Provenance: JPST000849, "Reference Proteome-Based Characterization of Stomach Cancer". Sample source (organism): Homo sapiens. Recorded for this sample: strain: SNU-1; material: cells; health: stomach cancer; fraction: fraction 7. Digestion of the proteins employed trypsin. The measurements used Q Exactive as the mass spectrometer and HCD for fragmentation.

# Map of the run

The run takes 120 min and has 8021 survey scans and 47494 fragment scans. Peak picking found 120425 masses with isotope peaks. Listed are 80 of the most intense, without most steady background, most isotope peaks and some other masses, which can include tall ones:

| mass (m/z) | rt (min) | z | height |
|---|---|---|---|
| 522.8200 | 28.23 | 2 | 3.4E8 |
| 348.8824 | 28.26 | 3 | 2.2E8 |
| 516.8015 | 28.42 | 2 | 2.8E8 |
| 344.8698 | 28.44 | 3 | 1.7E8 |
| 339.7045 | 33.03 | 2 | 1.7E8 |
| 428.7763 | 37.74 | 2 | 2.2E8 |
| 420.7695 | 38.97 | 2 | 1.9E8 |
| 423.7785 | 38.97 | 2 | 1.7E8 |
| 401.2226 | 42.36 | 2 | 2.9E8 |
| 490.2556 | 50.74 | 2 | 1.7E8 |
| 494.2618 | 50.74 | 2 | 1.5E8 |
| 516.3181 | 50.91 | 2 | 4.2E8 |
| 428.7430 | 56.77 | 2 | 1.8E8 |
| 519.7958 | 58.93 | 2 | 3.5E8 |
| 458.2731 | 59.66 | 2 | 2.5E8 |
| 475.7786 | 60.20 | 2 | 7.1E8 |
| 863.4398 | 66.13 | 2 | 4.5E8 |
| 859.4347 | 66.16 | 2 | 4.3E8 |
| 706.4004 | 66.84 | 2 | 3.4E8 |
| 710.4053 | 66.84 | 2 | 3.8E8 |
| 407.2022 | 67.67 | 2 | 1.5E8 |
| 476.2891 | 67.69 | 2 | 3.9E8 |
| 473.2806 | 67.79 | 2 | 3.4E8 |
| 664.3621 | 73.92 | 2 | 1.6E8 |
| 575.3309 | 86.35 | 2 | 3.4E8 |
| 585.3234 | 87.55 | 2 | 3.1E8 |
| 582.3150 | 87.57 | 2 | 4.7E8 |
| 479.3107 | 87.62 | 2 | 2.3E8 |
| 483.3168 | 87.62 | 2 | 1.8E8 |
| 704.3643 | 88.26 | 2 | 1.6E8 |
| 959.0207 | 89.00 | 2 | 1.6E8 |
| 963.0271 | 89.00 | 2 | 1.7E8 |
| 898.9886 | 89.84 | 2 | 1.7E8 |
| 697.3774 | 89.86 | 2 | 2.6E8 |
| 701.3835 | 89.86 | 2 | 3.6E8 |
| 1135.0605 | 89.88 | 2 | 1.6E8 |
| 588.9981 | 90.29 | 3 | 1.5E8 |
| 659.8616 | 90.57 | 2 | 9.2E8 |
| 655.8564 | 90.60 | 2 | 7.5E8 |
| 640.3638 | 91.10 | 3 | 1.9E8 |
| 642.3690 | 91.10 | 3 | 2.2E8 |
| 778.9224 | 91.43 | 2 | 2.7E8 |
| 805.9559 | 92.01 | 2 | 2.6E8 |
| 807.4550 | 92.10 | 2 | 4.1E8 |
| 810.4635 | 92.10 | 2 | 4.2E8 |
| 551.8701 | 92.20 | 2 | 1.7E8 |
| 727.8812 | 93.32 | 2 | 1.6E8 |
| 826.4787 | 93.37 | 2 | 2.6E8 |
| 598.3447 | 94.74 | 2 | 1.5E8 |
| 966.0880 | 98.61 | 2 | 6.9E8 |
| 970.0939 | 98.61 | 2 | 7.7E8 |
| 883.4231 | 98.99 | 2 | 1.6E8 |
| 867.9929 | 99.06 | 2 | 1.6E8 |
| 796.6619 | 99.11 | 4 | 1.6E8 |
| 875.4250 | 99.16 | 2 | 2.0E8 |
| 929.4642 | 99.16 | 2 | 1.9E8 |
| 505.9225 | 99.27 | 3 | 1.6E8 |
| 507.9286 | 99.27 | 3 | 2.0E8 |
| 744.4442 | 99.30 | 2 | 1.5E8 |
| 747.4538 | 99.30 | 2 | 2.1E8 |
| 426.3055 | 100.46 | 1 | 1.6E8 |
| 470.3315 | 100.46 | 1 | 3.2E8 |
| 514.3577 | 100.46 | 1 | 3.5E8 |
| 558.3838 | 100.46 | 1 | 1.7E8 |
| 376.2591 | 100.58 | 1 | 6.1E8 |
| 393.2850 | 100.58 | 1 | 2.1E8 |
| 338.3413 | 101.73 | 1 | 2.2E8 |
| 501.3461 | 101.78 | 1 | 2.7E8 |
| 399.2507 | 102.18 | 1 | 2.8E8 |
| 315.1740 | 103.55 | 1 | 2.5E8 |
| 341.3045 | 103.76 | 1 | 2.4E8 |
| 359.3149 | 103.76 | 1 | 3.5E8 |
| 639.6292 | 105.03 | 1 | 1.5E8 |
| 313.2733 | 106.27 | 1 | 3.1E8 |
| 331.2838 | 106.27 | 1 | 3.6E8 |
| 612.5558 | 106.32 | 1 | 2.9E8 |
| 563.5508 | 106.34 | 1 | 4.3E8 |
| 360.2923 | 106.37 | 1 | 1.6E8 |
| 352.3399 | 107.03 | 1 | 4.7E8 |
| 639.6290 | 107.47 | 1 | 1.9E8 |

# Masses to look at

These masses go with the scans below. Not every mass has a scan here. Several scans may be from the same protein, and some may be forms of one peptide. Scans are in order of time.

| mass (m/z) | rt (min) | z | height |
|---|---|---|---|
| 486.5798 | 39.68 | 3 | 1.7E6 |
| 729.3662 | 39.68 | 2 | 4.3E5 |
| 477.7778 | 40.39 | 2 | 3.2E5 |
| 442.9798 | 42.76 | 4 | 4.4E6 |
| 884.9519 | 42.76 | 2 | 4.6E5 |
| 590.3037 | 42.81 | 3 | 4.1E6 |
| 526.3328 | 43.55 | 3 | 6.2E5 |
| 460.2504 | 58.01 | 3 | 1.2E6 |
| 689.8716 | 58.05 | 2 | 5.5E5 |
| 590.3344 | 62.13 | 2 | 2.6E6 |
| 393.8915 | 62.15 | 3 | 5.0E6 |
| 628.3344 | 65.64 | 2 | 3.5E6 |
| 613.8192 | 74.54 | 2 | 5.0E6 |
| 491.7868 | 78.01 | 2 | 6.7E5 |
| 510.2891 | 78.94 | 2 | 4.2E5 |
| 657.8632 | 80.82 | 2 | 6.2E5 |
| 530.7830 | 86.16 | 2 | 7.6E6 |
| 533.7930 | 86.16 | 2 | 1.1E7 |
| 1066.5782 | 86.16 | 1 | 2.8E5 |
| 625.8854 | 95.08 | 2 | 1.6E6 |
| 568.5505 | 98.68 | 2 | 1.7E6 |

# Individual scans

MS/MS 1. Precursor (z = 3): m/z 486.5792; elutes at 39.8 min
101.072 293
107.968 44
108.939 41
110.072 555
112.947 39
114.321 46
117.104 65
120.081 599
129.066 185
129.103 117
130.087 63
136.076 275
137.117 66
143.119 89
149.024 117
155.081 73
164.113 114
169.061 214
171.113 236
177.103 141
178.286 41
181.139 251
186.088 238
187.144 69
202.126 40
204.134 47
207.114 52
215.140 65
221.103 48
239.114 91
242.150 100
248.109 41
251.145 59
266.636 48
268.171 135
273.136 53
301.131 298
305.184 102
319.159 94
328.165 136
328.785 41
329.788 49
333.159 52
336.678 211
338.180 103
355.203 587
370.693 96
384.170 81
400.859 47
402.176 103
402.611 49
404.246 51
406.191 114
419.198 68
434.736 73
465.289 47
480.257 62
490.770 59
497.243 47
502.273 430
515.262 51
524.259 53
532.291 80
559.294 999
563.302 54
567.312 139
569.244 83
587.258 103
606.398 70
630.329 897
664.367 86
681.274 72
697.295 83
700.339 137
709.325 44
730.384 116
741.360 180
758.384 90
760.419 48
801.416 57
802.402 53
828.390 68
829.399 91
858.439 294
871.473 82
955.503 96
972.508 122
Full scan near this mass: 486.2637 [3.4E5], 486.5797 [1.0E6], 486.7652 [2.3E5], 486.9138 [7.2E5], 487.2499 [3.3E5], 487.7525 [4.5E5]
Peptide call: GQYHTLQAGFSSR[Label:13C(6)]
Assignment confidence: 0.99
Fragment annotation: immonium Q = 101.072 | immonium H = 110.072 | immonium F = 120.081 | internal AG = 129.066 | immonium Y = 136.076 | y1-NH3 = 164.113 | b2-NH3 = 169.061 | y1 = 181.139 | b2 = 186.088 | internal TL-CO = 187.144 | internal TL = 215.140 | internal HT-H2O = 221.103 | internal HT = 239.114 | internal LQ = 242.150 | y2-NH3 = 251.145 | y2 = 268.171 | internal YH-CO = 273.136 | internal YH = 301.131 | y3-NH3 = 338.180 | y3 = 355.203 | y7-H2O²⁺ = 370.693 | internal YHT-H2O = 384.170 | internal YHT = 402.176 | b7-NH3²⁺ = 406.191 | internal HTLQ = 480.257 | y4 = 502.273 | internal YHTL = 515.262 | y5 = 559.294 | b5-H2O = 569.244 | b5 = 587.258 | y6 = 630.329 | b6 = 700.339 | y7-NH3 = 741.360 | y7 = 758.384 | y8 = 871.473 | y9-NH3 = 955.503

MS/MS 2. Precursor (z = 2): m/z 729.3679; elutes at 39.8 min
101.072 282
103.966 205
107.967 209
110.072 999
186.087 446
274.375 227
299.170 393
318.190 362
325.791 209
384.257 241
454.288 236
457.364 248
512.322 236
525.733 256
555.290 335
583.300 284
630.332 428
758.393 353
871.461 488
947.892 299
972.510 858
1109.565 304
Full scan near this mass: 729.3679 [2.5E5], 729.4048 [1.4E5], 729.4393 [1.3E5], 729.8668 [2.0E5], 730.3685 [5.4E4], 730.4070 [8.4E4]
The same neutral mass as scan 1, in a different charge state and at about the same time. Recurring here: scan 1's b2, y6, y7 and y8.
Peptide call: GQYHTLQAGFSSR[Label:13C(6)]
Assignment confidence: 0.99
Fragment annotation: immonium Q = 101.072 | immonium H = 110.072 | b2 = 186.087 | y10²⁺ = 555.290 | y6 = 630.332 | y7 = 758.393 | y8 = 871.461 | y9 = 972.510 | y10 = 1109.565

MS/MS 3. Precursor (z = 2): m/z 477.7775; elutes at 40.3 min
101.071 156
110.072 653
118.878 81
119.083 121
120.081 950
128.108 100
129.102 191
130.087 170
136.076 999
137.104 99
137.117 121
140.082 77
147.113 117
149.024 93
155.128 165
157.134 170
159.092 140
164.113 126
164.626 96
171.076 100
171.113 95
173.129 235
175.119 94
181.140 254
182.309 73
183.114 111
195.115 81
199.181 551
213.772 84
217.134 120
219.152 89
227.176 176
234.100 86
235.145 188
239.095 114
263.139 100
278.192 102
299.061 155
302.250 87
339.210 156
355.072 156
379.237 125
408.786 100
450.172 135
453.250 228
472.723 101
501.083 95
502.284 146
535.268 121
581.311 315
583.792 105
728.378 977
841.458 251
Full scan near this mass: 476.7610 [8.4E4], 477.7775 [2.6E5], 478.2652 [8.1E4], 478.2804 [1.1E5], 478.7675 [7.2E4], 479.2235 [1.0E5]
Peptide call: ILFQNTGR[Label:13C(6)]
Assignment confidence: 0.99
Fragment annotation: immonium Q = 101.071 | immonium F = 120.081 | y1-NH3 = 164.113 | y1 = 181.140 | a2 = 199.181 | b2 = 227.176 | y3 = 339.210 | y4 = 453.250 | y5 = 581.311 | y6 = 728.378 | y7 = 841.458

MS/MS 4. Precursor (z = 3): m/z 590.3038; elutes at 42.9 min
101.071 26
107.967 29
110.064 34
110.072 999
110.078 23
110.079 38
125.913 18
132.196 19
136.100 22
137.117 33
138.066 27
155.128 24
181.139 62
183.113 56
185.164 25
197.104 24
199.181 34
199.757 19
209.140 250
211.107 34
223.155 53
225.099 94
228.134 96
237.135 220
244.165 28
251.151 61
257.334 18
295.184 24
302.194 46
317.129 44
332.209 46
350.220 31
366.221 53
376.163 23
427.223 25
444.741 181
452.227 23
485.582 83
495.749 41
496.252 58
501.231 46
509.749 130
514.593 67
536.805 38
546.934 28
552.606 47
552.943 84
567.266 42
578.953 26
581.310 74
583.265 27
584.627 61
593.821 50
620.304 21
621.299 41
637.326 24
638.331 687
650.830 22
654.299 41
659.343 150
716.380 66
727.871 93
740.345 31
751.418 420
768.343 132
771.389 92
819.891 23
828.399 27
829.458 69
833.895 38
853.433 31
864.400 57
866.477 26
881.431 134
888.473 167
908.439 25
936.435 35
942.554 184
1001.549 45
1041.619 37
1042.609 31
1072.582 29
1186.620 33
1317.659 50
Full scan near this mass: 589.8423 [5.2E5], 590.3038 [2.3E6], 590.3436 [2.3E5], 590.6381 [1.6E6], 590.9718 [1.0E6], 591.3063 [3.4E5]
Peptide call: LNSHMNALHLGSQANR[Label:13C(6)]
Assignment confidence: 0.99
Fragment annotation: immonium Q = 101.071 | immonium H = 110.072 | y1 = 181.139 | internal SH-CO = 197.104 | b2-NH3 = 211.107 | internal LH-CO = 223.155 | internal SH = 225.099 | b2 = 228.134 | internal LH = 251.151 | y2 = 295.184 | internal MNA = 317.129 | y3 = 366.221 | b7-NH3²⁺ = 376.163 | y8²⁺ = 444.741 | b4 = 452.227 | y13³⁺ = 485.582 | b9-NH3²⁺ = 501.231 | b9²⁺ = 509.749 | y14³⁺ = 514.593 | y10²⁺ = 536.805 | y15³⁺ = 552.606 | y15³⁺+i = 552.943 | y5 = 581.310 | b5 = 583.265 | precursor-NH3³⁺ = 584.627 | y11²⁺ = 593.821 | y6-NH3 = 621.299 | y6 = 638.331 | y12-NH3²⁺ = 650.830 | y12²⁺ = 659.343 | y13²⁺ = 727.871 | y7 = 751.418 | b7 = 768.343 | y14²⁺ = 771.389 | y15-NH3²⁺ = 819.891 | y15²⁺ = 828.399 | a8 = 853.433 | b8-NH3 = 864.400 | b8 = 881.431 | y8 = 888.473 | y9 = 1001.549 | y10 = 1072.582 | y11 = 1186.620 | y12 = 1317.659

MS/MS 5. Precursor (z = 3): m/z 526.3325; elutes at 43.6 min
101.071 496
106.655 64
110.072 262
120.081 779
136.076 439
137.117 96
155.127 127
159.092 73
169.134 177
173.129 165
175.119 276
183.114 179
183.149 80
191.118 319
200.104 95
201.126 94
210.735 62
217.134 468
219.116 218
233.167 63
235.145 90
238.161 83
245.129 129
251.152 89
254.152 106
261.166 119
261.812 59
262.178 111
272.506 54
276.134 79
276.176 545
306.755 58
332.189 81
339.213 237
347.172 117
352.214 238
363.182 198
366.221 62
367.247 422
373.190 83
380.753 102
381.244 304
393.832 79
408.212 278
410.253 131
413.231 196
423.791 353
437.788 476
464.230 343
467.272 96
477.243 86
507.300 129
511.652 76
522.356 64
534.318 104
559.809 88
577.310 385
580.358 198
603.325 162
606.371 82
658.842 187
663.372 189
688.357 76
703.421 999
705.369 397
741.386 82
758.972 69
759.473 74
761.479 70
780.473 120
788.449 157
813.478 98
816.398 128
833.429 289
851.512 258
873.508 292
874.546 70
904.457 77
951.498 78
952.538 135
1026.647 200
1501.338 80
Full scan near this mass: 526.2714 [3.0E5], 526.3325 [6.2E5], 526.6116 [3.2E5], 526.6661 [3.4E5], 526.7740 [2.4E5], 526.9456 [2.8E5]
Peptide call: R[Label:13C(6)]R[Label:13C(6)]PEPIIPVTQPR[Label:13C(6)]
Assignment confidence: 0.50
Fragment annotation: immonium Q = 101.071 | y4²⁺ = 254.152 | y2-NH3 = 261.166 | b4²⁺ = 276.176 | y6²⁺ = 352.214 | b6²⁺ = 381.244 | b7²⁺ = 437.788 | y4 = 507.300 | b4-NH3 = 534.318 | y5 = 606.371 | y6 = 703.421 | b6 = 761.479 | y9 = 1026.647

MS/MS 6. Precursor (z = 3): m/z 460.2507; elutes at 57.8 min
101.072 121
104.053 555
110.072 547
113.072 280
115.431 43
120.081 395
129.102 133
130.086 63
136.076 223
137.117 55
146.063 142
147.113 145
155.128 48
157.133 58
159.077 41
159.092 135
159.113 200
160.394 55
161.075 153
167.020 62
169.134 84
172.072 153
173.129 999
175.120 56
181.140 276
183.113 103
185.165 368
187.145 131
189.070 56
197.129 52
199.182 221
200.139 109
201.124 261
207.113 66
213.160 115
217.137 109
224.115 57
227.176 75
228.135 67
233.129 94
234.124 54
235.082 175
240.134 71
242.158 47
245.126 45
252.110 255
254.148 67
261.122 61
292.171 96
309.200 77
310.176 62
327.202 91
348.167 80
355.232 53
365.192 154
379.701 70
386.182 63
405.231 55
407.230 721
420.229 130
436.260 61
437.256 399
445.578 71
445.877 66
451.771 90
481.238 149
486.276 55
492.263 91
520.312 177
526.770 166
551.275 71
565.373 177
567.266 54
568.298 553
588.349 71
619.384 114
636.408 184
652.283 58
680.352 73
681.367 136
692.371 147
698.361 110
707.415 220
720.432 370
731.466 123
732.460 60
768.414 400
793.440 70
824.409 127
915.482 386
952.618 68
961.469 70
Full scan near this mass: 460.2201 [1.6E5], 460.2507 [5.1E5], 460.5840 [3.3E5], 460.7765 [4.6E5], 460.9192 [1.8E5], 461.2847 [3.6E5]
Peptide call: VLNHFSIMQQR[Label:13C(6)]
Assignment confidence: 0.99
Fragment annotation: immonium Q = 101.072 | immonium M = 104.053 | immonium H = 110.072 | immonium F = 120.081 | y1 = 181.140 | a2 = 185.165 | b2 = 213.160 | y2-NH3 = 292.171 | y2 = 309.200 | b3-NH3 = 310.176 | b3 = 327.202 | internal LNH = 365.192 | y3-NH3 = 420.229 | y3 = 437.256 | y8²⁺ = 526.770 | y4-NH3 = 551.275 | y4 = 568.298 | b6-H2O = 680.352 | b6 = 698.361 | y6 = 768.414 | b7-H2O = 793.440 | y7 = 915.482

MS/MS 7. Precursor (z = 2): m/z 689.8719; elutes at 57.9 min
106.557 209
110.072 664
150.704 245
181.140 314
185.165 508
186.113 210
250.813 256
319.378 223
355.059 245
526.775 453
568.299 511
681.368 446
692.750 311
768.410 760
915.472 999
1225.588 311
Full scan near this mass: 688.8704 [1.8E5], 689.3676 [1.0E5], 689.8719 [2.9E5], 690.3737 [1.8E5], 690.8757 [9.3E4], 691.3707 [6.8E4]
The same neutral mass as scan 6, at another charge and at about the same time. Recurring here: scan 6's y1, y4, y6, y7 and y8²⁺.
Peptide call: VLNHFSIMQQR[Label:13C(6)]
Assignment confidence: 0.99
Fragment annotation: immonium H = 110.072 | y1 = 181.140 | a2 = 185.165 | y8²⁺ = 526.775 | y4 = 568.299 | y5 = 681.368 | y6 = 768.410 | y7 = 915.472

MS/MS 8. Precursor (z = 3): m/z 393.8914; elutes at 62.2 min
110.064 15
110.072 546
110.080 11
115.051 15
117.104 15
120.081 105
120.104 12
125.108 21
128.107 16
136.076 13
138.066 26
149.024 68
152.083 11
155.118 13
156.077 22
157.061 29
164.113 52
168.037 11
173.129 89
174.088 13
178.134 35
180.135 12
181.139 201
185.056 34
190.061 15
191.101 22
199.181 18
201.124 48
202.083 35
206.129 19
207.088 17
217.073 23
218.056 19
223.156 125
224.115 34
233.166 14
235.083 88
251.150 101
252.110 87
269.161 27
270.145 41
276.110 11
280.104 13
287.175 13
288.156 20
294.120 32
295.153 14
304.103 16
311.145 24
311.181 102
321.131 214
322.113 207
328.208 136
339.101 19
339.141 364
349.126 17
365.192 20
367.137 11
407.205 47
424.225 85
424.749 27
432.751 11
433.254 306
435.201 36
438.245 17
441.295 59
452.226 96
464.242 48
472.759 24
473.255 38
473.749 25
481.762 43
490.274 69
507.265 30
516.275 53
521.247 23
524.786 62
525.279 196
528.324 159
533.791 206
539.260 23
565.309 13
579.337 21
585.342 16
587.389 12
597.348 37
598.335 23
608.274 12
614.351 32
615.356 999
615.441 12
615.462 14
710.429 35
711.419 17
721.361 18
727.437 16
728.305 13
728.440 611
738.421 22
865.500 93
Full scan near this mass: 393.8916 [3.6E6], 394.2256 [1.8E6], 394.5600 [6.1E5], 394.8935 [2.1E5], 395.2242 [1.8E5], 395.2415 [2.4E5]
Peptide call: LSNHISSLFR[Label:13C(6)]
Assignment confidence: 0.99
Fragment annotation: immonium H = 110.072 | immonium F = 120.081 | y1-NH3 = 164.113 | a2 = 173.129 | internal SN-CO = 174.088 | y1 = 181.139 | b2 = 201.124 | internal SN = 202.083 | internal HI-CO = 223.156 | internal NH-CO = 224.115 | internal HI = 251.150 | internal NH = 252.110 | internal ISS-H2O = 270.145 | a3 = 287.175 | internal ISS = 288.156 | y2-NH3 = 311.181 | internal SNH-H2O = 321.131 | y2 = 328.208 | internal SNH = 339.141 | internal NHI = 365.192 | y7²⁺ = 433.254 | b4-NH3 = 435.201 | y3 = 441.295 | b4 = 452.226 | y8-NH3²⁺ = 481.762 | y8²⁺ = 490.274 | y9-H2O²⁺ = 524.786 | y9-NH3²⁺ = 525.279 | y4 = 528.324 | y9²⁺ = 533.791 | b5 = 565.309 | y5-H2O = 597.348 | y5-NH3 = 598.335 | y5 = 615.356 | y6-H2O = 710.429 | y6-NH3 = 711.419 | b7-H2O = 721.361 | y6 = 728.440 | y7 = 865.500

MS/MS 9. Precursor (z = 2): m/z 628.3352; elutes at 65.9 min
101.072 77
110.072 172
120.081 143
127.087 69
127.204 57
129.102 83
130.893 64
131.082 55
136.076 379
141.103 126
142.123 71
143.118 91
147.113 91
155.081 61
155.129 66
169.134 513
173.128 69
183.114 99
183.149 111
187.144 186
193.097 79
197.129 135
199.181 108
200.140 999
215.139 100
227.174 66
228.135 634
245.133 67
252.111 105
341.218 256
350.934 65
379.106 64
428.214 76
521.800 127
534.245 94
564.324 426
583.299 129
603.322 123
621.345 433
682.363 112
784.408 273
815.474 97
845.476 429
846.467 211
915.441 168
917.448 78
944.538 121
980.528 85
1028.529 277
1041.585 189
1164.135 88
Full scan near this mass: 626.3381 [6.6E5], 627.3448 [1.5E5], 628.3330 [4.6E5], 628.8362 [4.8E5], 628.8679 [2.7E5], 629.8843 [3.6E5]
Peptide call: NILMYGPPGTGK[Label:13C(6)15N(2)]
Assignment confidence: 0.99
Fragment annotation: internal GP-CO = 127.087 | immonium Y = 136.076 | internal GP = 155.081 | y1 = 155.129 | internal IL-CO = 199.181 | a2 = 200.140 | internal IL = 227.174 | b2 = 228.135 | internal LM = 245.133 | b3 = 341.218 | y6 = 564.324 | y7 = 621.345 | y8 = 784.408 | y9 = 915.441 | y10 = 1028.529

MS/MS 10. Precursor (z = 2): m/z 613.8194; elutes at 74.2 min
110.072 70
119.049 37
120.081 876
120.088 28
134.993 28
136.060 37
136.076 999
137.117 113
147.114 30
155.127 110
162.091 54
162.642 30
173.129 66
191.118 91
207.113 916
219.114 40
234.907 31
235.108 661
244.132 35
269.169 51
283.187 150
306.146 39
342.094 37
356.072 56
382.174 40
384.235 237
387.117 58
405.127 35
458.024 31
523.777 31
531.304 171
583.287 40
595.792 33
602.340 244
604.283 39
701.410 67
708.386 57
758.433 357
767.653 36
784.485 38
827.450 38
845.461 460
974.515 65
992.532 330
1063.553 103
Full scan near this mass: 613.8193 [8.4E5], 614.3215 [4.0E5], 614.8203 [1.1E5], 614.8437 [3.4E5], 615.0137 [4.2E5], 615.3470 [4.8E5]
Peptide call: YAFSGVAFTGAK[Label:13C(6)15N(2)]
Assignment confidence: 0.99
Fragment annotation: immonium F = 120.081 | immonium Y = 136.076 | y1-H2O = 137.117 | y1 = 155.127 | internal AF-CO = 191.118 | a2 = 207.113 | internal AF = 219.114 | b2 = 235.108 | internal SGV = 244.132 | y3 = 283.187 | internal AFS = 306.146 | b3 = 382.174 | y4 = 384.235 | y11-NH3²⁺ = 523.777 | y5 = 531.304 | y6 = 602.340 | y7 = 701.410 | y8 = 758.433 | y9-H2O = 827.450 | y9 = 845.461 | y10-H2O = 974.515 | y10 = 992.532

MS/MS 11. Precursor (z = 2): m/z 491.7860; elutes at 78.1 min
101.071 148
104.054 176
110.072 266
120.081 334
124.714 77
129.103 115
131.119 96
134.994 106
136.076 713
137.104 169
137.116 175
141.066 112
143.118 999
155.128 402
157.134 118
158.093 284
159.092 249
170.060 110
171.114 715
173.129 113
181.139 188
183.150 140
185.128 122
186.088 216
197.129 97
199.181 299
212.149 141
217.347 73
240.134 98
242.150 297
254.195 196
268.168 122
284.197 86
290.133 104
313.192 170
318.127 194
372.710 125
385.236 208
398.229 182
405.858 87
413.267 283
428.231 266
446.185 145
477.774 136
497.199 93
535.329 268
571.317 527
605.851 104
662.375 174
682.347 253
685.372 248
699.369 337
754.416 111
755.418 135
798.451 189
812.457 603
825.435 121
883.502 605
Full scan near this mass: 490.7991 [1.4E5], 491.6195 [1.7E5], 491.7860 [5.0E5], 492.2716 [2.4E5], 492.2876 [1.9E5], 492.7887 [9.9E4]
Peptide call: VALQWMVK[Label:13C(6)15N(2)]
Assignment confidence: 0.99
Fragment annotation: immonium Q = 101.071 | immonium M = 104.054 | y1-H2O = 137.116 | a2 = 143.118 | y1 = 155.128 | internal AL-CO = 157.134 | immonium W = 159.092 | b2 = 171.114 | internal AL = 185.128 | internal LQ = 242.150 | y2 = 254.195 | b3 = 284.197 | internal WM-CO = 290.133 | internal WM = 318.127 | y3 = 385.236 | internal LQW = 428.231 | internal QWM = 446.185 | y4 = 571.317 | y5-NH3 = 682.347 | y5 = 699.369 | y6 = 812.457 | y7 = 883.502

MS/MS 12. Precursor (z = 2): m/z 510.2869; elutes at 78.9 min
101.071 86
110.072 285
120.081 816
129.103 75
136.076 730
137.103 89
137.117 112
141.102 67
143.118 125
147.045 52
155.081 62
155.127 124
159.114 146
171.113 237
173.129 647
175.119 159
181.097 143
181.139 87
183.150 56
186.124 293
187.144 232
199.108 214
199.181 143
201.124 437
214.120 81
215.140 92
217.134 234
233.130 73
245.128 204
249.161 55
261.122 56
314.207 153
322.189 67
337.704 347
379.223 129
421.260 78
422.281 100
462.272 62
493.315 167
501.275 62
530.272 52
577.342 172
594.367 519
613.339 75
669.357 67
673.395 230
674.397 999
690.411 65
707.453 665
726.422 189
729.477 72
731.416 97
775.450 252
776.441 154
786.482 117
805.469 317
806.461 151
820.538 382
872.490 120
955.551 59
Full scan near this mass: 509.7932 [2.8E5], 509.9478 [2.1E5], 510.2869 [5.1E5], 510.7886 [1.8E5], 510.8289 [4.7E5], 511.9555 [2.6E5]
Peptide call: FPTPGVVFR
Assignment confidence: 0.99
Fragment annotation: immonium F = 120.081 | y1 = 175.119 | a2 = 217.134 | b2 = 245.128 | y2 = 322.189 | y6²⁺ = 337.704 | y7-H2O²⁺ = 379.223 | y3 = 421.260 | precursor-H2O²⁺ = 501.275 | y5 = 577.342 | y6 = 674.397 | y7 = 775.450 | y8 = 872.490

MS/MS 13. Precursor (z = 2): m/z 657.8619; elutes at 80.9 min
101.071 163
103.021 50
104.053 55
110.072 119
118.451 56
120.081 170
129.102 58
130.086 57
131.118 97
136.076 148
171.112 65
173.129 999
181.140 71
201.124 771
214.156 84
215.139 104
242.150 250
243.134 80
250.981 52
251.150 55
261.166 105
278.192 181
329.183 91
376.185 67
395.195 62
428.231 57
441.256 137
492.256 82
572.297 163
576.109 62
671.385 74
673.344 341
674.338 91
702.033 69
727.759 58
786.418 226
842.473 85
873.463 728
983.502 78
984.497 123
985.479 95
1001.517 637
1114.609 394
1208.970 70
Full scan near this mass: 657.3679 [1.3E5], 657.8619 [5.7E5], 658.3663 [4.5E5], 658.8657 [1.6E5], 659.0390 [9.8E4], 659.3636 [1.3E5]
Peptide call: TVIQSLTMYPR[Label:13C(6)]
Assignment confidence: 0.99
Fragment annotation: immonium Q = 101.071 | immonium M = 104.053 | immonium Y = 136.076 | a2 = 173.129 | y1 = 181.140 | b2 = 201.124 | internal IQ-CO = 214.156 | internal LT = 215.139 | internal IQ = 242.150 | y2-NH3 = 261.166 | y2 = 278.192 | internal IQS = 329.183 | y7-H2O²⁺ = 428.231 | y3 = 441.256 | y8-H2O²⁺ = 492.256 | y4 = 572.297 | y5 = 673.344 | y7 = 873.463 | y8-H2O = 983.502 | y8-NH3 = 984.497 | y8 = 1001.517 | y9 = 1114.609

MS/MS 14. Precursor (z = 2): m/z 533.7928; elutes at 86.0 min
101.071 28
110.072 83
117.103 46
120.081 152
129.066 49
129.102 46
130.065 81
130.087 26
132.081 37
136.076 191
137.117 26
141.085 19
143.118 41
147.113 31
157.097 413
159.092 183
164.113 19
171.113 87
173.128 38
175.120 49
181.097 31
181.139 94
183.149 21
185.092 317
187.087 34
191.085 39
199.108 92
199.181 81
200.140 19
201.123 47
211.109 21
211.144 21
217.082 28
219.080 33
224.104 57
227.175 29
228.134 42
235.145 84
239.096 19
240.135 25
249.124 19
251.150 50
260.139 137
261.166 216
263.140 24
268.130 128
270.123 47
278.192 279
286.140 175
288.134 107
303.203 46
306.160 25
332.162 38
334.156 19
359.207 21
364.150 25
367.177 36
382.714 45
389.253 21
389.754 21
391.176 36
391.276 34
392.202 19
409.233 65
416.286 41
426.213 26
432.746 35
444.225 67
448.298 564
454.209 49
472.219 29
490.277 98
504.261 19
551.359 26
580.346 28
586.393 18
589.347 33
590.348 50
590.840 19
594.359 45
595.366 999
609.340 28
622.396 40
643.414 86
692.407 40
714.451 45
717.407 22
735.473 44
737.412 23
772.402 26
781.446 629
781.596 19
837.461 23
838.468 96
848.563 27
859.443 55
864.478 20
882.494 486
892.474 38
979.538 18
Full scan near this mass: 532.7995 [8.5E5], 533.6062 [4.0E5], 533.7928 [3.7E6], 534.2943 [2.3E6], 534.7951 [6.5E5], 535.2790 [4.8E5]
Peptide call: SPTWFGIPR[Label:13C(6)]
Assignment confidence: 0.99
Fragment annotation: immonium F = 120.081 | internal GI-CO = 143.118 | a2 = 157.097 | immonium W = 159.092 | y1-NH3 = 164.113 | internal GI = 171.113 | internal PT-H2O = 181.097 | y1 = 181.139 | internal IP-CO = 183.149 | b2 = 185.092 | internal PT = 199.108 | internal IP = 211.144 | internal TW-CO = 260.139 | y2-NH3 = 261.166 | b3-H2O = 268.130 | internal TW-H2O = 270.123 | y2 = 278.192 | b3 = 286.140 | internal TW = 288.134 | internal WF-CO = 306.160 | internal WF = 334.156 | y6-NH3²⁺ = 382.714 | internal WFG = 391.176 | y3 = 391.276 | y7-H2O²⁺ = 432.746 | a4 = 444.225 | y4 = 448.298 | b4-H2O = 454.209 | b4 = 472.219 | y8²⁺ = 490.277 | internal WFGI = 504.261 | y5 = 595.366 | y6 = 781.446 | y7-H2O = 864.478 | y7 = 882.494 | y8 = 979.538

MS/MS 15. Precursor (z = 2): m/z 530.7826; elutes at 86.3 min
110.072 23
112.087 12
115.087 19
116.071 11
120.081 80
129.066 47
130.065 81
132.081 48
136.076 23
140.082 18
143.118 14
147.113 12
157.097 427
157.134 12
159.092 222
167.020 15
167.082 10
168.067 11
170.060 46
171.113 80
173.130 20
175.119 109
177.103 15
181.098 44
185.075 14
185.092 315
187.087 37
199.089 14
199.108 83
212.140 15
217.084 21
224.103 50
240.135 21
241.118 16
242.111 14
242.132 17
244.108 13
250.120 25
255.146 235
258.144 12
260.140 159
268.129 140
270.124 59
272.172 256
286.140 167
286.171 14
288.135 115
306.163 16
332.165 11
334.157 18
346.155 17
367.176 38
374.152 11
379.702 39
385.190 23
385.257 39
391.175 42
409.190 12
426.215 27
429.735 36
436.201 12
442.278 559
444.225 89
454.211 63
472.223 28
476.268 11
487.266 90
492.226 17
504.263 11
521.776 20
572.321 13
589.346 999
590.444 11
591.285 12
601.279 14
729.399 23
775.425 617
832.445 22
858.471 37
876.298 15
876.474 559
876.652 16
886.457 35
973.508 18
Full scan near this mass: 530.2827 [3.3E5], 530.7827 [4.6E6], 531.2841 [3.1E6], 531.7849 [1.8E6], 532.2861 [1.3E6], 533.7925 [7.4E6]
Relative to scan 14, the neutral mass is about 6.02 Da lighter. The peaks in common include scan 14's b2, b3 and b4. Shifted by that mass: scan 14's y1 to 175.119, y2 to 272.172, y3 to 385.257, y4 to 442.278, y5 to 589.346.
Peptide call: SPTWFGIPR
Assignment confidence: 0.99
Fragment annotation: immonium R-NH3 = 112.087 | immonium F = 120.081 | internal GI-CO = 143.118 | a2 = 157.097 | immonium W = 159.092 | b2-H2O = 167.082 | internal GI = 171.113 | y1 = 175.119 | internal PT-H2O = 181.098 | b2 = 185.092 | internal PT = 199.108 | y2-NH3 = 255.146 | a3 = 258.144 | internal TW-CO = 260.140 | b3-H2O = 268.129 | internal TW-H2O = 270.124 | y2 = 272.172 | b3 = 286.140 | internal TW = 288.135 | internal WF = 334.157 | internal PTW-H2O = 367.176 | y6-NH3²⁺ = 379.702 | internal PTW = 385.190 | y3 = 385.257 | internal WFG = 391.175 | y7-H2O²⁺ = 429.735 | y4 = 442.278 | a4 = 444.225 | b4-H2O = 454.211 | b4 = 472.223 | y8²⁺ = 487.266 | internal TWFG = 492.226 | internal WFGI = 504.263 | precursor-H2O²⁺ = 521.776 | y5-NH3 = 572.321 | y5 = 589.346 | b5-H2O = 601.279 | y6 = 775.425 | y7-H2O = 858.471 | y7 = 876.474

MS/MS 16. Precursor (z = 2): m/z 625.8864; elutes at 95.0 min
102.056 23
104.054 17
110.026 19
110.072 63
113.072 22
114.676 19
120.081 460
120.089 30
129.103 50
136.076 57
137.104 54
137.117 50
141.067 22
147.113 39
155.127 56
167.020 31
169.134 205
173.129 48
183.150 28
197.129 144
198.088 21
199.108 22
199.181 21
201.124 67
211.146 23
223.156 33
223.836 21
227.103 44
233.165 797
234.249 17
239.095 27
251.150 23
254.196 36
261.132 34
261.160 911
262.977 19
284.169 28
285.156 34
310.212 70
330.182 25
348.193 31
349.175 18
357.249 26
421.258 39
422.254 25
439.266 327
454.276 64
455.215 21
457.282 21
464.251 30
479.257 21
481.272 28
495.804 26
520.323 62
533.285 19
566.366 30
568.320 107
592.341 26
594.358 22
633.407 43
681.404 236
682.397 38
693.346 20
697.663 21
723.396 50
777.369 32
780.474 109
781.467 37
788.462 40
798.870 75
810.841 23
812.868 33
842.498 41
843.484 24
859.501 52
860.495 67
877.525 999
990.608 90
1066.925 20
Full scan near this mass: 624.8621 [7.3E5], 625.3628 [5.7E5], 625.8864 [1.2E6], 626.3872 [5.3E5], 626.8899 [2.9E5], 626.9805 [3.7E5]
Peptide call: FLIPVLNGLEK[Label:13C(6)15N(2)]
Assignment confidence: 0.99
Fragment annotation: immonium E = 102.056 | immonium F = 120.081 | y1-H2O = 137.117 | y1 = 155.127 | internal PV-CO = 169.134 | internal IP-CO = 183.150 | internal PV = 197.129 | internal IP = 211.146 | a2 = 233.165 | b2 = 261.160 | y2 = 284.169 | internal LNG = 285.156 | internal IPV = 310.212 | y8²⁺ = 439.266 | y4 = 454.276 | y9²⁺ = 495.804 | y5 = 568.320 | internal PVLNGL = 594.358 | y6 = 681.404 | y7 = 780.474 | y8-NH3 = 860.495 | y8 = 877.525 | y9 = 990.608

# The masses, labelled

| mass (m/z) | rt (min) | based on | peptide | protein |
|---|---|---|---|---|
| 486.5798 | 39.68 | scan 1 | GQYHTLQAGFSSR[Label:13C(6)] | PKP3 |
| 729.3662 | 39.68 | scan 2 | GQYHTLQAGFSSR[Label:13C(6)] | PKP3 |
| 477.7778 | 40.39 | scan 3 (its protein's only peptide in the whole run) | ILFQNTGR[Label:13C(6)] | CEP170B (rests on one peptide) |
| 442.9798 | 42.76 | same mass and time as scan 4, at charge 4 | LNSHMNALHLGSQANR[Label:13C(6)] | G6PD |
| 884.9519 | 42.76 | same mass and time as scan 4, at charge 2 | LNSHMNALHLGSQANR[Label:13C(6)] | G6PD |
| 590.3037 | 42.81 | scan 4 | LNSHMNALHLGSQANR[Label:13C(6)] | G6PD |
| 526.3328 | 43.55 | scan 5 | R[Label:13C(6)]R[Label:13C(6)]PEPIIPVTQPR[Label:13C(6)] (uncertain) | SYMPK, if the peptide is right |
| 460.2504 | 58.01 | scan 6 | VLNHFSIMQQR[Label:13C(6)] | GTF2F1 |
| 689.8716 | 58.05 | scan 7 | VLNHFSIMQQR[Label:13C(6)] | GTF2F1 |
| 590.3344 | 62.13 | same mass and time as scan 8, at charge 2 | LSNHISSLFR[Label:13C(6)] | G6PD |
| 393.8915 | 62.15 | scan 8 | LSNHISSLFR[Label:13C(6)] | G6PD |
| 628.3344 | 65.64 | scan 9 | NILMYGPPGTGK[Label:13C(6)15N(2)] | ATAD3A |
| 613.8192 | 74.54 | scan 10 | YAFSGVAFTGAK[Label:13C(6)15N(2)] | DTYMK |
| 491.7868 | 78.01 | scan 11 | VALQWMVK[Label:13C(6)15N(2)] | SYMPK |
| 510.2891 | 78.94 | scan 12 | FPTPGVVFR | APRT |
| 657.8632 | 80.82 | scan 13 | TVIQSLTMYPR[Label:13C(6)] | SYMPK |
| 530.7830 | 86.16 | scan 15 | SPTWFGIPR | GTF2I |
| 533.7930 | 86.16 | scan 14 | SPTWFGIPR[Label:13C(6)] | GTF2I |
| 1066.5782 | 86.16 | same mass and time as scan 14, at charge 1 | SPTWFGIPR[Label:13C(6)] | GTF2I |
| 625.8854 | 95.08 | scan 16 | FLIPVLNGLEK[Label:13C(6)15N(2)] | SYMPK |
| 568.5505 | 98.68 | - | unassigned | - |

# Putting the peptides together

- Scans 4 and 8: 2 peptides of Glucose-6-phosphate 1-dehydrogenase (G6PD, P11413). These scans cover residues 121-136 and 183-192 of its 515 residues.
- Scans 11, 13 and 16: 3 peptides of Symplekin (SYMPK, Q92797). These scans cover residues 139-146, 890-900 and 1001-1011 of its 1274 residues. Scan 5 may belong here too.